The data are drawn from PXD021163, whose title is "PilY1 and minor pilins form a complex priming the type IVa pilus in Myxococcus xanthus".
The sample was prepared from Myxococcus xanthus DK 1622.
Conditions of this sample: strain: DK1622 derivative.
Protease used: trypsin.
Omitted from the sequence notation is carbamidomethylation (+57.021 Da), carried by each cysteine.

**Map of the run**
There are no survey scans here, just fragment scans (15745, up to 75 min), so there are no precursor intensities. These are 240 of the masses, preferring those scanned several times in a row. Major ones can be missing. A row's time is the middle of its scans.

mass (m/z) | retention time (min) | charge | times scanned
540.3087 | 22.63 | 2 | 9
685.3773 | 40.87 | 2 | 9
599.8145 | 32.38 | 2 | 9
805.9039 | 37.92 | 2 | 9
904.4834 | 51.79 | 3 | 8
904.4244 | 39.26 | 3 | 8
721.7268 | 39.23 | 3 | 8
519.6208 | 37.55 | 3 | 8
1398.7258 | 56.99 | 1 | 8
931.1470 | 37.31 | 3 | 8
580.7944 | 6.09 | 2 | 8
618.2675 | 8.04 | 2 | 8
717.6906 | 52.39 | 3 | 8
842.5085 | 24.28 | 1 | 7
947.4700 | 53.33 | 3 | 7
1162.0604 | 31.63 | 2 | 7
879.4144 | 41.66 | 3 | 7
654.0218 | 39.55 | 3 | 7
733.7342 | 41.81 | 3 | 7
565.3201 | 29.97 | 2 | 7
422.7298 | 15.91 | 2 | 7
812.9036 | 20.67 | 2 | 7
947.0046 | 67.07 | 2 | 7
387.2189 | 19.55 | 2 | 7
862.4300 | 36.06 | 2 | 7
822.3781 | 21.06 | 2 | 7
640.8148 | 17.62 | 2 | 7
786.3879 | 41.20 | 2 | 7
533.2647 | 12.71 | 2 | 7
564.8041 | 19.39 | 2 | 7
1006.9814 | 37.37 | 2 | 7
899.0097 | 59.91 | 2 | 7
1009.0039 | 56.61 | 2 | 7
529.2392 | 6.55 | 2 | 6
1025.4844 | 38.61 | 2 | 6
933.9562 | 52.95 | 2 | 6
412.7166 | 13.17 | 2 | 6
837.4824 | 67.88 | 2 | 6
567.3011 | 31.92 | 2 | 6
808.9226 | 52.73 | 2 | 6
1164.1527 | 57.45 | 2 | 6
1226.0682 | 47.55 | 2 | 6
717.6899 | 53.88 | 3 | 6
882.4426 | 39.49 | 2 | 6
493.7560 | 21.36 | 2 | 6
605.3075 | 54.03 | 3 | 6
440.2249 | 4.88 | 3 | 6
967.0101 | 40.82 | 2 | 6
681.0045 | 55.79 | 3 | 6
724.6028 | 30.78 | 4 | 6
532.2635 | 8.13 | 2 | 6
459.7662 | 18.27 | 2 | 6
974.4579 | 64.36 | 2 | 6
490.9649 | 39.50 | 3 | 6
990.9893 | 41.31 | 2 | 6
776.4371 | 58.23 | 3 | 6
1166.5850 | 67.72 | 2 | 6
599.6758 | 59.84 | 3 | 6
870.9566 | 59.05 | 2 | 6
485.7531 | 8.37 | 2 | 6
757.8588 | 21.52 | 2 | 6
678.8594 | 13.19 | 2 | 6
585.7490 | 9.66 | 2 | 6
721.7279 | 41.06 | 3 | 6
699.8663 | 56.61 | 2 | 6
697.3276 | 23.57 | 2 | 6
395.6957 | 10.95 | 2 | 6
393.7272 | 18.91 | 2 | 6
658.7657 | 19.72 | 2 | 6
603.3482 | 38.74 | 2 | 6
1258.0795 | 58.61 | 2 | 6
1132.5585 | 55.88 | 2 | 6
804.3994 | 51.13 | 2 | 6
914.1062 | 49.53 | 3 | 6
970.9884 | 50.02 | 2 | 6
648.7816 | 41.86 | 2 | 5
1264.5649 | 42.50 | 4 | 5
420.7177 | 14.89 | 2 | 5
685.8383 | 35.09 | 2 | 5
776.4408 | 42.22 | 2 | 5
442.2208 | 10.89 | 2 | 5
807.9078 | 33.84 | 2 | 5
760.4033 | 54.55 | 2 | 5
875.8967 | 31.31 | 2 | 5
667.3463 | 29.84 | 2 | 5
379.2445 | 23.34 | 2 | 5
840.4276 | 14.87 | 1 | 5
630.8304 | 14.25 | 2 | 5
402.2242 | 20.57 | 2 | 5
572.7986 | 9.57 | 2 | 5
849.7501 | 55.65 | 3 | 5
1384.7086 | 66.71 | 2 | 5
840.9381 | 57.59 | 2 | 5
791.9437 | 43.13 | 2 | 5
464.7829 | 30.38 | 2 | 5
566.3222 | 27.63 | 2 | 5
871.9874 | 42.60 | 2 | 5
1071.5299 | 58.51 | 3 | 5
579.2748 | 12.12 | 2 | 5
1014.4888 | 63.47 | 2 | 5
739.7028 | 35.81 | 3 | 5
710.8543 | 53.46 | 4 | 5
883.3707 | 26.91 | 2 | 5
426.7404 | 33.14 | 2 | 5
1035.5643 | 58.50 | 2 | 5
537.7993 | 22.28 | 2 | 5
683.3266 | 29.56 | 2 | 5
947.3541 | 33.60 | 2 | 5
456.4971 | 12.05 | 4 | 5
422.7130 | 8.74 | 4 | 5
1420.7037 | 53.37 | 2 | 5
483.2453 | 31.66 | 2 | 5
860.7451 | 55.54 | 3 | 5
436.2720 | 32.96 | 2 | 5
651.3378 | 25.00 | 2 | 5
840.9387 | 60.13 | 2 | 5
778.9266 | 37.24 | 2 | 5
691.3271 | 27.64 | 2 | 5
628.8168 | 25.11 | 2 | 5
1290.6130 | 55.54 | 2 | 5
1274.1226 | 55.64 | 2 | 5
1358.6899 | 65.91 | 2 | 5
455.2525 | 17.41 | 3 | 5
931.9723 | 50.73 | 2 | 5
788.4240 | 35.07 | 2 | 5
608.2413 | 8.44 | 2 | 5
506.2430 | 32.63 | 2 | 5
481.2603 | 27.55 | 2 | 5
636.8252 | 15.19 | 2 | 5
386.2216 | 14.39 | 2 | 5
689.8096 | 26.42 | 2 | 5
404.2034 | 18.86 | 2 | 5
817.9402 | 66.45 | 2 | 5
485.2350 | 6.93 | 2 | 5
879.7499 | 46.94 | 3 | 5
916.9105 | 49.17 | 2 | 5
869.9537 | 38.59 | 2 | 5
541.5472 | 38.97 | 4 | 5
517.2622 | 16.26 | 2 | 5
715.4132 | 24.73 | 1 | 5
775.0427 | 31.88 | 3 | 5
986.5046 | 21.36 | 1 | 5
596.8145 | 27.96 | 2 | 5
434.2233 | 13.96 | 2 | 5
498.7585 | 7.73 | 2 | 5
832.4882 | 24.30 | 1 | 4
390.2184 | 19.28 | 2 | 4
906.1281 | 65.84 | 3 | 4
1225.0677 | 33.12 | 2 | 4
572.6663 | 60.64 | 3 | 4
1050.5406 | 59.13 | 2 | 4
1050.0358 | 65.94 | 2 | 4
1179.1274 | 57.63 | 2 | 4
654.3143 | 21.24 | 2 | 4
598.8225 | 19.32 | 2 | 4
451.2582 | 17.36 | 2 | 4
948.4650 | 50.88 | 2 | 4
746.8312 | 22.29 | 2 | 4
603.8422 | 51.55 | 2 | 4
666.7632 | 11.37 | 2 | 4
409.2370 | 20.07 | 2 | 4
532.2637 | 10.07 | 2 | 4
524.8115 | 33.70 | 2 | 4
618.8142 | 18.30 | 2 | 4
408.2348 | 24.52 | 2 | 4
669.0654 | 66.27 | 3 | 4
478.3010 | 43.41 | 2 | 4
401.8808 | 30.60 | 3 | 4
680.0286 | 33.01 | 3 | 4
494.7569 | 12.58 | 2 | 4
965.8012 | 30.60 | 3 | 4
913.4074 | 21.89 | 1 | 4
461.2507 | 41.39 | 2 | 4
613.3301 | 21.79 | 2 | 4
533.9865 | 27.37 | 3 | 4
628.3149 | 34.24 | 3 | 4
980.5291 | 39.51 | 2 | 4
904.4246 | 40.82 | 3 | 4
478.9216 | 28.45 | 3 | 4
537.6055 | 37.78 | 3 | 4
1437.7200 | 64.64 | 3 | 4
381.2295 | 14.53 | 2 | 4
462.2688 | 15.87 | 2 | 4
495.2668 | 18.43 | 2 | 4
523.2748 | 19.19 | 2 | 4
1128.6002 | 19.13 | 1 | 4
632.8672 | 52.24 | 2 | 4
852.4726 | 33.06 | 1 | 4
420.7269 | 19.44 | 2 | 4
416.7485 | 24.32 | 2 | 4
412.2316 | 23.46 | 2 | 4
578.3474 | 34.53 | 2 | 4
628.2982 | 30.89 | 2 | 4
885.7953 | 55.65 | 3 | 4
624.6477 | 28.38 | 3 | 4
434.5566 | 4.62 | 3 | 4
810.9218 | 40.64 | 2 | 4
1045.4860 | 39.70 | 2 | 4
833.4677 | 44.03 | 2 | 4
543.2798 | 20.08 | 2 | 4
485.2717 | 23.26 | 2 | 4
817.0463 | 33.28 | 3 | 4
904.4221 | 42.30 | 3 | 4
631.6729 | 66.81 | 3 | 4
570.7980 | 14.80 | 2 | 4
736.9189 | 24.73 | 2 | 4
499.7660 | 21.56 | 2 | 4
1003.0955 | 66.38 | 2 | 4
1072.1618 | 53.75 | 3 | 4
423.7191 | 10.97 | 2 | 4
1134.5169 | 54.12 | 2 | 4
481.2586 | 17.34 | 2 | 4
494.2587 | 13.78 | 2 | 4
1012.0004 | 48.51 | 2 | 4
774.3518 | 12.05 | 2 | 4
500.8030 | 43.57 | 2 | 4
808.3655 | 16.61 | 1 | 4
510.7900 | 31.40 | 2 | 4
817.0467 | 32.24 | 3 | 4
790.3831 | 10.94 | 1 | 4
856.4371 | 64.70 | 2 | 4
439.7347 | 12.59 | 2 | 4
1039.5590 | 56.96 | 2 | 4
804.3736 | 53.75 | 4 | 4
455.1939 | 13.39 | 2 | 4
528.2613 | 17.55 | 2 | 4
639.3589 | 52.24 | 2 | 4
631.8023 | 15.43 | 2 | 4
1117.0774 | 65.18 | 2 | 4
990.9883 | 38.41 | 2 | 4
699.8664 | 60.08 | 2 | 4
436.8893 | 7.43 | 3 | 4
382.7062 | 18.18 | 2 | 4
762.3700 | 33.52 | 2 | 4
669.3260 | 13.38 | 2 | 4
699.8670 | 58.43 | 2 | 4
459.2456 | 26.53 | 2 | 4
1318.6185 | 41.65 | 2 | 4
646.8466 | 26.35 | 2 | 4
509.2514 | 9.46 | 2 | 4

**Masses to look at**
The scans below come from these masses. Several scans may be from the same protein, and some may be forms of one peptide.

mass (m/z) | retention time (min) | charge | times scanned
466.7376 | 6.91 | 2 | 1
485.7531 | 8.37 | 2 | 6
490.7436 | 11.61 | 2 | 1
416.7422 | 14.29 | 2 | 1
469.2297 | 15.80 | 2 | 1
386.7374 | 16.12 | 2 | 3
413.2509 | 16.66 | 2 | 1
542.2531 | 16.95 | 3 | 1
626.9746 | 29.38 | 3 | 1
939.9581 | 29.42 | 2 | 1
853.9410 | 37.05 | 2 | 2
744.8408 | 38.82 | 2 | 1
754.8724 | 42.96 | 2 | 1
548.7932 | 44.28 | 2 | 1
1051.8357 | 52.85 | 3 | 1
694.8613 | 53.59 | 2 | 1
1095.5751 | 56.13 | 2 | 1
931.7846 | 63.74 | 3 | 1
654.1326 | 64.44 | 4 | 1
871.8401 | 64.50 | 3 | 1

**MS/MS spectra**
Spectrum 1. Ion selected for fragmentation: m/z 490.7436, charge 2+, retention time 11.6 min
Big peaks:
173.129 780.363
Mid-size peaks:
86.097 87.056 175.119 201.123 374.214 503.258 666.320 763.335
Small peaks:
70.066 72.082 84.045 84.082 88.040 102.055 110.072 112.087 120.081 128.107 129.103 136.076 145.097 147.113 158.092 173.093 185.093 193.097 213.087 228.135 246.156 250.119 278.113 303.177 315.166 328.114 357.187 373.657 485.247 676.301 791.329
Peak assignments:
* 175.119 = y1
* 246.156 = y2
* 303.177 = y3
* 374.214 = y4
* 503.258 = y5
* 666.320 = y6
* 780.363 = y7
* 201.123 = b2
* 315.166 = b3
* 158.092 = y1-NH3
* 357.187 = y4-NH3
* 485.247 = y5-H2O
* 763.335 = y7-NH3
* 173.129 = a2
* 228.135 = int IN
* 250.119 = int NY-CO
* 278.113 = int NY
* 84.045 = imm E-H2O
* 86.097 = imm L/I
* 87.056 = imm N
* 102.055 = imm E
* 112.087 = imm R-NH3
* 136.076 = imm Y
Candidates, best first:
1. SINYEAGAR 0.99
Source protein: TonB dependent receptor (MXAN_5023, Q1D2E5)

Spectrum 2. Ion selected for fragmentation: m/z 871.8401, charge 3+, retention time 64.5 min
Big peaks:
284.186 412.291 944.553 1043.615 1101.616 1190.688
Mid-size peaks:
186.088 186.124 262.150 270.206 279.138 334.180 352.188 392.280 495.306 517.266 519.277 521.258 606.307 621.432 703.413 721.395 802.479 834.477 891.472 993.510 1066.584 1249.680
Peak assignments:
* 262.150 = y2
* 703.413 = y6
* 802.479 = y7
* 944.553 = y9
* 1043.615 = y10
* 1190.688 = y11
* 1101.616 = y20^2
* 412.291 = b4
* 186.124 = int GK
Candidates, best first:
1. IGKLAQQLLSNEKFVAAVQTLVSR 0.90
Source protein: Uncharacterized protein (MXAN_5816, Q1D070)

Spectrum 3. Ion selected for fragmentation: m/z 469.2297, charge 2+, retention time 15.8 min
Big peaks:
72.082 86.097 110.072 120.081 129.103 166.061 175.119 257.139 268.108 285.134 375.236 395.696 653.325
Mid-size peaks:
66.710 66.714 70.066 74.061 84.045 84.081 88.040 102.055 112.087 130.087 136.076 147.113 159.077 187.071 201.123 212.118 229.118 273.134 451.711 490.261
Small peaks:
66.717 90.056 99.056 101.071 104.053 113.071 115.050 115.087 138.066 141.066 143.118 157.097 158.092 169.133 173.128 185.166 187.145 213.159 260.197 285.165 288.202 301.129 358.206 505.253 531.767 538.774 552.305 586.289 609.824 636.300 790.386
Peak assignments:
* 175.119 = y1
* 288.202 = y2
* 375.236 = y3
* 490.261 = y4
* 653.325 = y5
* 790.386 = y6
* 395.696 = y6^2
* 285.134 = b2
* 158.092 = y1-NH3
* 358.206 = y3-NH3
* 636.300 = y5-NH3
* 257.139 = a2
* 173.128 = int SI-CO
* 201.123 = int SI
* 273.134 = int HY-CO
* 301.129 = int HY
* 86.097 = imm L/I
* 88.040 = imm D
* 110.072 = imm H
* 112.087 = imm R-NH3
* 120.081 = imm F
* 136.076 = imm Y
Candidates, best first:
1. FHYDSIR 0.99
Source protein: TonB dependent receptor (MXAN_5023, Q1D2E5)

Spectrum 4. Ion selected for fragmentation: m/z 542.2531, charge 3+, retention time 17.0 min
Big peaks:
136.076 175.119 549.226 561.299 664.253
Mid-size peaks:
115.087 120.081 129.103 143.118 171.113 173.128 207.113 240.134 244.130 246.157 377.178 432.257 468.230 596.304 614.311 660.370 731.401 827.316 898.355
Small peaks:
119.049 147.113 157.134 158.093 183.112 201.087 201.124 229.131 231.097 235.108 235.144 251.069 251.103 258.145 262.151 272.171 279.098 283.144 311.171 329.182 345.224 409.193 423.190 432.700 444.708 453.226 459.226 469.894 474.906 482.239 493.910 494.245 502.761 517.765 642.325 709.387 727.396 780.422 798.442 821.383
Peak assignments:
* 175.119 = y1
* 377.178 = y3
* 549.226 = y5
* 664.253 = y6
* 827.316 = y7
* 898.355 = y8
* 258.145 = b2
* 329.182 = b3
* 614.311 = b6
* 727.396 = b7
* 798.442 = b8
* 158.093 = y1-NH3
* 240.134 = b2-H2O
* 311.171 = b3-H2O
* 596.304 = b6-H2O
* 709.387 = b7-H2O
* 780.422 = b8-H2O
* 143.118 = int GI-CO
* 171.113 = int GI
* 201.087 = int AE
* 207.113 = int AY-CO
* 235.108 = int AY
* 251.103 = int YD-CO
* 279.098 = int YD
* 136.076 = imm Y
Candidates, best first:
1. EKAEVGIAYDGDSDR 0.99
Source protein: Phosphomannomutase/phosphoglucomutase (algC, Q1CYA1)

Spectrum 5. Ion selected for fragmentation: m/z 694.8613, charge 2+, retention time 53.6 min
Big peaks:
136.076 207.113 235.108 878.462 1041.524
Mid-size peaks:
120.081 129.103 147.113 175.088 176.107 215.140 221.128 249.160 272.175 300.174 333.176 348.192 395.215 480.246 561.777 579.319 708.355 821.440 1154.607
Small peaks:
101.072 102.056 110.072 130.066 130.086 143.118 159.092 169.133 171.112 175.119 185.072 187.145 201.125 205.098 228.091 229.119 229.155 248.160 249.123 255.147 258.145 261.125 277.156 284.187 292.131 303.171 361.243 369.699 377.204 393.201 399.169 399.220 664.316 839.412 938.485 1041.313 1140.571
Peak assignments:
* 147.113 = y1
* 333.176 = y3
* 480.246 = y4
* 579.319 = y5
* 708.355 = y6
* 821.440 = y7
* 878.462 = y8
* 1041.524 = y9
* 1154.607 = y10
* 235.108 = b2
* 348.192 = b3
* 129.103 = y1-H2O
* 130.086 = y1-NH3
* 258.145 = y2-H2O
* 207.113 = a2
* 143.118 = int GL-CO
* 171.112 = int GL
* 201.125 = int EV-CO
* 205.098 = int FG
* 229.119 = int EV
* 249.160 = int YI-CO
* 277.156 = int YI
* 102.056 = imm E
* 120.081 = imm F
* 136.076 = imm Y
Candidates, best first:
1. AYIYGLEVFGEK 0.99
Source protein: TonB dependent receptor (MXAN_5023, Q1D2E5)

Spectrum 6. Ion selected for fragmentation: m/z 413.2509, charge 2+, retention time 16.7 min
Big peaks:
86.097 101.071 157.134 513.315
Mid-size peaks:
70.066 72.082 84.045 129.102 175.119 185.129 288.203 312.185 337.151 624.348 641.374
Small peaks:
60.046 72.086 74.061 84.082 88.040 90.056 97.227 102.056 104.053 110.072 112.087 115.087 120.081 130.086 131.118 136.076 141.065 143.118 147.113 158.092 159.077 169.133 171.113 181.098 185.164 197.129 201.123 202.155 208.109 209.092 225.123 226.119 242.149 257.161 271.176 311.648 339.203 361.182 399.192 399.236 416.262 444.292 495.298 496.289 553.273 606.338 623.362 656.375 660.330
Peak assignments:
* 175.119 = y1
* 288.203 = y2
* 416.262 = y3
* 513.315 = y4
* 257.161 = y4^2
* 641.374 = y5
* 185.129 = b2
* 158.092 = y1-NH3
* 271.176 = y2-NH3
* 399.236 = y3-NH3
* 496.289 = y4-NH3
* 624.348 = y5-NH3
* 157.134 = a2
* 226.119 = int QP
* 242.149 = int LQ
* 339.203 = int LQP
* 70.066 = imm P
* 84.045 = imm Q-NH3
* 86.097 = imm L/I
* 101.071 = imm Q
* 112.087 = imm R-NH3
Candidates, best first:
1. ALQPQLR 0.99
Source protein: PEGA domain-containing protein (MXAN_4589, Q1D3L6)

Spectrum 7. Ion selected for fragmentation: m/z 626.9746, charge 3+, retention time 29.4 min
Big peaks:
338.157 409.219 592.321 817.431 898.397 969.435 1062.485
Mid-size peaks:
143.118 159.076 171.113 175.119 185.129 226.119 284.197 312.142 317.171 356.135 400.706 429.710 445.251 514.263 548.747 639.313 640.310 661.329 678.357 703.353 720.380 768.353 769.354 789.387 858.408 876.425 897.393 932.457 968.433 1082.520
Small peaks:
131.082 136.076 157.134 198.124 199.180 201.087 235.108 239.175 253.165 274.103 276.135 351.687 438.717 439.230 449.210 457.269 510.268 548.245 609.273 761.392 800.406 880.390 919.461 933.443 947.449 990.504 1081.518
Peak assignments:
* 175.119 = y1
* 445.251 = y4
* 592.321 = y5
* 720.380 = y6
* 817.431 = y7
* 409.219 = y7^2
* 932.457 = y8
* 514.263 = b4
* 661.329 = b5
* 789.387 = b6
* 876.425 = b7
* 438.717 = b7^2
* 947.449 = b8
* 1062.485 = b9
* 703.353 = y6-NH3
* 800.406 = y7-NH3
* 400.706 = y7-NH3^2
* 253.165 = b2-NH3
* 858.408 = b7-H2O
* 429.710 = b7-H2O^2
* 761.392 = a6
* 919.461 = a8
* 131.082 = int SA-CO
* 159.076 = int SA
* 198.124 = int PQ-CO
* 226.119 = int PQ
* 274.103 = int SAD
* 276.135 = int FQ
* 548.245 = int REDF
Candidates, best first:
1. LREDFQSADPQFGNVR 0.99
Source protein: TonB dependent receptor (MXAN_5023, Q1D2E5)

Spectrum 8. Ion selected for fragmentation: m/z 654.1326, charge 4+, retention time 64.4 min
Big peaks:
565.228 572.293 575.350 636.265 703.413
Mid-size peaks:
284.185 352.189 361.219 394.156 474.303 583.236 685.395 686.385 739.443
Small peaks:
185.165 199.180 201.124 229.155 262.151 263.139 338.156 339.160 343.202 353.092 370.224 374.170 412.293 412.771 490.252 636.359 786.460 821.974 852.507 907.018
Same neutral mass as scan 2, at another charge and at about the same time. Shared peaks include scan 2's b4, y2 and y6.
Peak assignments:
* 262.151 = y2
* 361.219 = y3
* 474.303 = y4
* 575.350 = y5
* 703.413 = y6
* 412.293 = b4
* 739.443 = b7
* 370.224 = b7^2
* 343.202 = y3-H2O
* 685.395 = y6-H2O
* 686.385 = y6-NH3
Candidates, best first:
1. IGKLAQQLLSNEKFVAAVQTLVSR 0.90
Source protein: Uncharacterized protein (MXAN_5816, Q1D070)

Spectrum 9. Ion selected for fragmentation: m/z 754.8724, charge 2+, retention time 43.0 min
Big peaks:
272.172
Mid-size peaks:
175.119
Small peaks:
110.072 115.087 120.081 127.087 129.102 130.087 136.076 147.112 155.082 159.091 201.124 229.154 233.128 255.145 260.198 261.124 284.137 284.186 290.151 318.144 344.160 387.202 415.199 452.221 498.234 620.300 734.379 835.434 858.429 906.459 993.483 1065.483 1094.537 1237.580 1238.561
Peak assignments:
* 175.119 = y1
* 272.172 = y2
* 387.202 = y3
* 734.379 = y6
* 835.434 = y7
* 906.459 = y8
* 993.483 = y9
* 1094.537 = y10
* 155.082 = b2
* 415.199 = b4
* 1237.580 = b12
* 255.145 = y2-NH3
* 620.300 = y11-H2O^2
* 498.234 = b5-H2O
* 127.087 = a2
* 233.128 = int PY-CO
* 261.124 = int PY
* 318.144 = int GPY
* 120.081 = imm F
* 136.076 = imm Y
Candidates, best first:
1. PGPYTSATSFLDPR 0.90

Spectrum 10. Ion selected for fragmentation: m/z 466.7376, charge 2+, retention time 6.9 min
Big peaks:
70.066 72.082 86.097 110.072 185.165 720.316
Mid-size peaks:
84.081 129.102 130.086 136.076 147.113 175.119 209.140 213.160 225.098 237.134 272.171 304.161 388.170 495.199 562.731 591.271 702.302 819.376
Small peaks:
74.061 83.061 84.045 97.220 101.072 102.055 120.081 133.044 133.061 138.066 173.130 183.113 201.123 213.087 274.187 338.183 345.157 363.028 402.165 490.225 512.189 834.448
Peak assignments:
* 175.119 = y1
* 304.161 = y2
* 490.225 = y4
* 591.271 = y5
* 720.316 = y6
* 819.376 = y7
* 213.160 = b2
* 702.302 = y6-H2O
* 185.165 = a2
* 72.082 = imm V
* 74.061 = imm T
* 84.045 = imm E-H2O
* 86.097 = imm L/I
* 102.055 = imm E
Candidates, best first:
1. LVETGEER 0.99
Source protein: Uncharacterized protein (MXAN_5816, Q1D070)

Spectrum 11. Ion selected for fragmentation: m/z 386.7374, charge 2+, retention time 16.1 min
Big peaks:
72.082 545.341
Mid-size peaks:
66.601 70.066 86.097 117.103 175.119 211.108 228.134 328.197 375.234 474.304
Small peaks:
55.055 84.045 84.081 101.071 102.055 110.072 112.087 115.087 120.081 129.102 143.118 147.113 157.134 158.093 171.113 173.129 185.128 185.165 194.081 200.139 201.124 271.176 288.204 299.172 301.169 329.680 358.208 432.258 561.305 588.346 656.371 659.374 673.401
Peak assignments:
* 175.119 = y1
* 288.204 = y2
* 375.234 = y3
* 474.304 = y4
* 545.341 = y5
* 673.401 = y6
* 228.134 = b2
* 299.172 = b3
* 158.093 = y1-NH3
* 358.208 = y3-NH3
* 656.371 = y6-NH3
* 328.197 = y6-H2O^2
* 211.108 = b2-NH3
* 200.139 = a2
* 271.176 = a3
* 143.118 = int AV-CO
* 171.113 = int AV
* 173.129 = int SL-CO
* 201.124 = int SL
* 72.082 = imm V
* 84.045 = imm Q-NH3
* 86.097 = imm L/I
* 101.071 = imm Q
* 112.087 = imm R-NH3
Candidates, best first:
1. VQAVSLR 0.99
Source protein: PEGA domain-containing protein (MXAN_4589, Q1D3L6)

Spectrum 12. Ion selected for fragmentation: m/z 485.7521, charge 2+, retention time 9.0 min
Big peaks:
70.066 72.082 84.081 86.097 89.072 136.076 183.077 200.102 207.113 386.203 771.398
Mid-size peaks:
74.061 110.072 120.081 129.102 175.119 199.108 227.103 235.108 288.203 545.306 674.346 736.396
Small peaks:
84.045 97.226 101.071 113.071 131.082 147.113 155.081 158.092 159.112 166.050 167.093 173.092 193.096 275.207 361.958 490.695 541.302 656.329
Peak assignments:
* 175.119 = y1
* 288.203 = y2
* 545.306 = y5
* 674.346 = y6
* 771.398 = y7
* 386.203 = y7^2
* 200.102 = b2
* 158.092 = y1-NH3
* 183.077 = b2-NH3
* 199.108 = int PE-CO
* 227.103 = int PE
* 70.066 = imm P
* 84.045 = imm E-H2O
* 86.097 = imm L/I
* 101.071 = imm Q
Candidates, best first:
1. AQPEGAEIR 0.99
Source protein: PEGA domain-containing protein (MXAN_4589, Q1D3L6)

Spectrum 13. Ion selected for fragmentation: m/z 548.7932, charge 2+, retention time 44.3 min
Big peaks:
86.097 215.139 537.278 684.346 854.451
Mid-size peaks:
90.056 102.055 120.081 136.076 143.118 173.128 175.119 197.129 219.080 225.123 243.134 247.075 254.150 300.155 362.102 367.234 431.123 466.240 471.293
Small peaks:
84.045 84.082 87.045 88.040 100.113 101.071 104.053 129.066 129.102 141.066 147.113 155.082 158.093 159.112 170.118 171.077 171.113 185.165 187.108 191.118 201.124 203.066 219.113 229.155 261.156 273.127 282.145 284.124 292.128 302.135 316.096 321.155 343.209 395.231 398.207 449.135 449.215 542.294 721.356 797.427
Peak assignments:
* 175.119 = y1
* 466.240 = y4
* 537.278 = y5
* 684.346 = y6
* 797.427 = y7
* 854.451 = y8
* 243.134 = b2
* 300.155 = b3
* 158.093 = y1-NH3
* 321.155 = y2-NH3
* 449.215 = y4-NH3
* 225.123 = b2-H2O
* 282.145 = b3-H2O
* 395.231 = b4-H2O
* 542.294 = b5-H2O
* 102.055 = a1
* 215.139 = a2
* 101.071 = int AG-CO
* 129.066 = int AG
* 143.118 = int LG-CO
* 171.113 = int LG
* 191.118 = int FA-CO
* 219.113 = int FA
* 292.128 = int GAY
* 84.045 = imm E-H2O
* 86.097 = imm L/I
* 120.081 = imm F
* 136.076 = imm Y
Candidates, best first:
1. ELGLFAGAYR 0.99
Source protein: TonB dependent receptor (MXAN_5023, Q1D2E5)

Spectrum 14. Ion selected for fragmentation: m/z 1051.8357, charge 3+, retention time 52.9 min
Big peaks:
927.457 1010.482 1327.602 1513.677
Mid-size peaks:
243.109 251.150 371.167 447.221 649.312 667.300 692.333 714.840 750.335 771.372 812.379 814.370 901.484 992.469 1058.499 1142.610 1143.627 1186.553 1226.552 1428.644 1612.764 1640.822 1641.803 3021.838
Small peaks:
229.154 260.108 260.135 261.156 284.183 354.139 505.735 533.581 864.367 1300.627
Peak assignments:
* 261.156 = y2
* 447.221 = y4
* 649.312 = y6
* 812.379 = y7
* 1010.482 = y9
* 505.735 = y9^2
* 1226.552 = y11
* 1327.602 = y12
* 1513.677 = y13
* 1612.764 = y14
* 251.150 = b2
* 667.300 = b6
* 814.370 = b7
* 927.457 = b8
* 1058.499 = b9
* 1186.553 = b10
* 1428.644 = b13
* 714.840 = b13^2
* 771.372 = b14^2
* 1640.822 = b15
* 992.469 = y9-H2O
* 243.109 = int QGG
* 260.108 = int MQ
* 371.167 = int QGGQ
Candidates, best first:
1. LHTEDAFLMQGGQLVWTSEPTYTTADNK 0.99
Source protein: TonB dependent receptor (MXAN_5023, Q1D2E5)

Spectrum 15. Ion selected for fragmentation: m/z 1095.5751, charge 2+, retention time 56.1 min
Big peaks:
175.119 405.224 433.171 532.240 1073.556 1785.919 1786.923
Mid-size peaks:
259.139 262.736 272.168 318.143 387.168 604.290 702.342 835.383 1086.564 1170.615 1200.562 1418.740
Peak assignments:
* 175.119 = y1
* 1073.556 = y9
* 1170.615 = y10
* 1418.740 = y12
* 1785.919 = y17
* 405.224 = b3
* 259.139 = y2-NH3
* 1086.564 = precursor-H2O^2
* 1786.923 = y17 M+1
Candidates, best first:
1. TFRPGGGVTFPVSLSYTFTR 0.90
Source protein: TonB dependent receptor (MXAN_5023, Q1D2E5)

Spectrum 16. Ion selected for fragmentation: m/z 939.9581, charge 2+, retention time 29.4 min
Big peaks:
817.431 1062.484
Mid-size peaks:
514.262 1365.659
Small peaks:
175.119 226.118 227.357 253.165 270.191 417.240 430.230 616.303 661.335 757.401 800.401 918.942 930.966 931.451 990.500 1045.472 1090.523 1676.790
The same neutral mass as scan 7, in a different charge state and at about the same time. The peaks in common include scan 7's b4, b5, b9, y1 and y7.
Peak assignments:
* 175.119 = y1
* 817.431 = y7
* 1090.523 = y10
* 1365.659 = y12
* 270.191 = b2
* 514.262 = b4
* 661.335 = b5
* 1062.484 = b9
* 800.401 = y7-NH3
* 253.165 = b2-NH3
* 931.451 = precursor-NH3^2
* 226.118 = int PQ
Candidates, best first:
1. LREDFQSADPQFGNVR 0.90
Source protein: TonB dependent receptor (MXAN_5023, Q1D2E5)

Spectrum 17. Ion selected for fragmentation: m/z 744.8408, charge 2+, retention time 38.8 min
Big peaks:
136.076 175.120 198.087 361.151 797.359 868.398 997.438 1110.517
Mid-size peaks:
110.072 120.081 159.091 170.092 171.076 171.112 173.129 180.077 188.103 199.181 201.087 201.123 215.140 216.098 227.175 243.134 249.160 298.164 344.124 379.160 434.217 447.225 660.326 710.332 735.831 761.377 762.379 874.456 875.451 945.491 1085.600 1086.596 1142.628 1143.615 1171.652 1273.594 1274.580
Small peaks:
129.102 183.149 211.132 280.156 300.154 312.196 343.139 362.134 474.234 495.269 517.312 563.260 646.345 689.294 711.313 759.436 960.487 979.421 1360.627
Peak assignments:
* 175.120 = y1
* 434.217 = y3
* 563.260 = y4
* 710.332 = y5
* 797.359 = y6
* 868.398 = y7
* 997.438 = y8
* 1110.517 = y9
* 1273.594 = y10
* 1360.627 = y11
* 216.098 = b2
* 379.160 = b3
* 979.421 = y8-H2O
* 198.087 = b2-H2O
* 361.151 = b3-H2O
* 362.134 = b3-NH3
* 474.234 = b4-H2O
* 188.103 = a2
* 735.831 = precursor-H2O^2
* 201.087 = int EA
* 215.140 = int LE-CO
* 243.134 = int LE
* 120.081 = imm F
* 136.076 = imm Y
Candidates, best first:
1. QSYLEASFEMQR 0.99
Source protein: PEGA domain-containing protein (MXAN_4589, Q1D3L6)

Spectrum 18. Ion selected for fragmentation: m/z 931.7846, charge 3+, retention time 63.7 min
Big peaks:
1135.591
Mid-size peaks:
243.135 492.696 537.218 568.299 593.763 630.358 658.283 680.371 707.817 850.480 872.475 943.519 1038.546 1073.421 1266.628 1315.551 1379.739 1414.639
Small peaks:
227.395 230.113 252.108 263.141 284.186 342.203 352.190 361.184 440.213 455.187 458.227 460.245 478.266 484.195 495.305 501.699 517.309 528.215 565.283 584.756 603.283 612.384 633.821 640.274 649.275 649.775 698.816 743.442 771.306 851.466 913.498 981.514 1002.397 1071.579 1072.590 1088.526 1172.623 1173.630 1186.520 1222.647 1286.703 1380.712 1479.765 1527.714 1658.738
Peak assignments:
* 517.309 = y5
* 680.371 = y6
* 850.480 = y8
* 981.514 = y9
* 1038.546 = y10
* 1135.591 = y11
* 568.299 = y11^2
* 1266.628 = y12
* 633.821 = y12^2
* 1379.739 = y13
* 252.108 = b2
* 484.195 = b4
* 771.306 = b7
* 1002.397 = b10
* 501.699 = b10^2
* 1073.421 = b11
* 537.218 = b11^2
* 1186.520 = b12
* 593.763 = b12^2
* 1315.551 = b13
* 658.283 = b13^2
* 1414.639 = b14
* 707.817 = b14^2
* 1527.714 = b15
* 1658.738 = b16
* 492.696 = b10-H2O^2
* 528.215 = b11-H2O^2
* 584.756 = b12-H2O^2
* 649.275 = b13-H2O^2
* 649.775 = b13-NH3^2
* 698.816 = b14-H2O^2
* 243.135 = int LE
* 342.203 = int LEV
Candidates, best first:
1. NHMTGTESSGALEVLMPGMGIYGALTR 0.99
Source protein: TonB dependent receptor (MXAN_5023, Q1D2E5)

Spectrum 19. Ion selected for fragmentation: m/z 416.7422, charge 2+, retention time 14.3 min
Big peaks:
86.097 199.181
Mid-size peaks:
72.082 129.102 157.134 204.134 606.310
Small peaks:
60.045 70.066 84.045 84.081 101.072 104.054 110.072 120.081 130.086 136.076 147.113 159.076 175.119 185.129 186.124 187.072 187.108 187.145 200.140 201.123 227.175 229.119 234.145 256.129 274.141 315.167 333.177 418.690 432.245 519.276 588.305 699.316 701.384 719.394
Peak assignments:
* 147.113 = y1
* 204.134 = y2
* 333.177 = y3
* 432.245 = y4
* 519.276 = y5
* 606.310 = y6
* 719.394 = y7
* 227.175 = b2
* 129.102 = y1-H2O
* 130.086 = y1-NH3
* 186.124 = y2-H2O
* 187.108 = y2-NH3
* 315.167 = y3-H2O
* 588.305 = y6-H2O
* 701.384 = y7-H2O
* 199.181 = a2
* 159.076 = int EG-CO
* 187.072 = int EG
* 201.123 = int LS
* 229.119 = int VE
* 256.129 = int SSV-H2O
* 274.141 = int SSV
* 60.045 = imm S
* 72.082 = imm V
* 84.045 = imm E-H2O
* 84.081 = imm K-NH3
* 86.097 = imm L/I
Candidates, best first:
1. LLSSVEGK 0.99
Source protein: Uncharacterized protein (MXAN_5816, Q1D070)

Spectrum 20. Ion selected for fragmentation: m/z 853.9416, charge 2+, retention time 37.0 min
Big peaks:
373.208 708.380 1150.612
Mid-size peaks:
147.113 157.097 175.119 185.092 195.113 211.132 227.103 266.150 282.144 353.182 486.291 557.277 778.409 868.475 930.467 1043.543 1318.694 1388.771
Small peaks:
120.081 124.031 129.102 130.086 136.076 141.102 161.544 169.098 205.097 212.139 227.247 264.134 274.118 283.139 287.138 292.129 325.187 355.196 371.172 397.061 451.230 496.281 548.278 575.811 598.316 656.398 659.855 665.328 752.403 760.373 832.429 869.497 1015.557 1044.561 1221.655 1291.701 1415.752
Peak assignments:
* 147.113 = y1
* 373.208 = y3
* 486.291 = y4
* 656.398 = y6
* 868.475 = y8
* 1150.612 = y11
* 575.811 = y11^2
* 1221.655 = y12
* 1318.694 = y13
* 659.855 = y13^2
* 1415.752 = y14
* 708.380 = y14^2
* 205.097 = b2
* 292.129 = b3
* 557.277 = b6
* 129.102 = y1-H2O
* 130.086 = y1-NH3
* 355.196 = y3-H2O
* 274.118 = b3-H2O
* 371.172 = b4-H2O
* 264.134 = a3
* 141.102 = int PA-CO
* 157.097 = int SP-CO
* 169.098 = int PA
* 185.092 = int SP
* 195.113 = int PP
* 227.103 = int PE
* 266.150 = int PPA
* 282.144 = int SPP
* 283.139 = int PGQ
* 353.182 = int SPPA
* 451.230 = int PAPGQ
* 496.281 = int PDAVL
* 120.081 = imm F
Candidates, best first:
1. GFSPPAPGQPDAVLPEK 0.99
Source protein: TonB dependent receptor (MXAN_5023, Q1D2E5)

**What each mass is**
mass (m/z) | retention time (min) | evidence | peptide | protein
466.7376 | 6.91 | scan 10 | LVETGEER | Uncharacterized protein (Q1D070)
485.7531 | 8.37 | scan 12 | AQPEGAEIR | PEGA domain-containing protein (Q1D3L6)
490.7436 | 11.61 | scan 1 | SINYEAGAR | TonB dependent receptor (Q1D2E5)
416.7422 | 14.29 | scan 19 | LLSSVEGK | Uncharacterized protein (Q1D070)
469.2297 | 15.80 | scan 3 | FHYDSIR | TonB dependent receptor (Q1D2E5)
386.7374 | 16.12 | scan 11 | VQAVSLR | PEGA domain-containing protein (Q1D3L6)
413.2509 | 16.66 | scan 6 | ALQPQLR | PEGA domain-containing protein (Q1D3L6)
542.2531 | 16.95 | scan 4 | EKAEVGIAYDGDSDR | algC
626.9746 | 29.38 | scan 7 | LREDFQSADPQFGNVR | TonB dependent receptor (Q1D2E5)
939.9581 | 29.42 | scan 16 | LREDFQSADPQFGNVR | TonB dependent receptor (Q1D2E5)
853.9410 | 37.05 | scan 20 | GFSPPAPGQPDAVLPEK | TonB dependent receptor (Q1D2E5)
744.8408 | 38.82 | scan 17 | QSYLEASFEMQR | PEGA domain-containing protein (Q1D3L6)
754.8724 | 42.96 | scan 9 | PGPYTSATSFLDPR | -
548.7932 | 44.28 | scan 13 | ELGLFAGAYR | TonB dependent receptor (Q1D2E5)
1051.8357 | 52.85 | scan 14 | LHTEDAFLMQGGQLVWTSEPTYTTADNK | TonB dependent receptor (Q1D2E5)
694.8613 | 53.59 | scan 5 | AYIYGLEVFGEK | TonB dependent receptor (Q1D2E5)
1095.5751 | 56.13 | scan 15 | TFRPGGGVTFPVSLSYTFTR | TonB dependent receptor (Q1D2E5)
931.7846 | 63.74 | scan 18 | NHMTGTESSGALEVLMPGMGIYGALTR | TonB dependent receptor (Q1D2E5)
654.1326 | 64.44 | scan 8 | IGKLAQQLLSNEKFVAAVQTLVSR | Uncharacterized protein (Q1D070)
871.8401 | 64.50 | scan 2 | IGKLAQQLLSNEKFVAAVQTLVSR | Uncharacterized protein (Q1D070)

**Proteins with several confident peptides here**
- Scans 1, 3, 5, 7, 13, 14, 15, 16, 18 and 20: 9 peptides of TonB dependent receptor (MXAN_5023, Q1D2E5). These scans cover residues 468-474, 476-503, 539-601, 645-676 and 679-694 of its 802 residues.
- Scans 2, 8, 10 and 19: 3 peptides of Uncharacterized protein (MXAN_5816, Q1D070). These scans cover residues 66-97 and 137-144 of its 156 residues.
- Scans 6, 11, 12 and 17: 4 peptides of PEGA domain-containing protein (MXAN_4589, Q1D3L6). These scans cover residues 314-322, 395-406 and 494-507 of its 593 residues.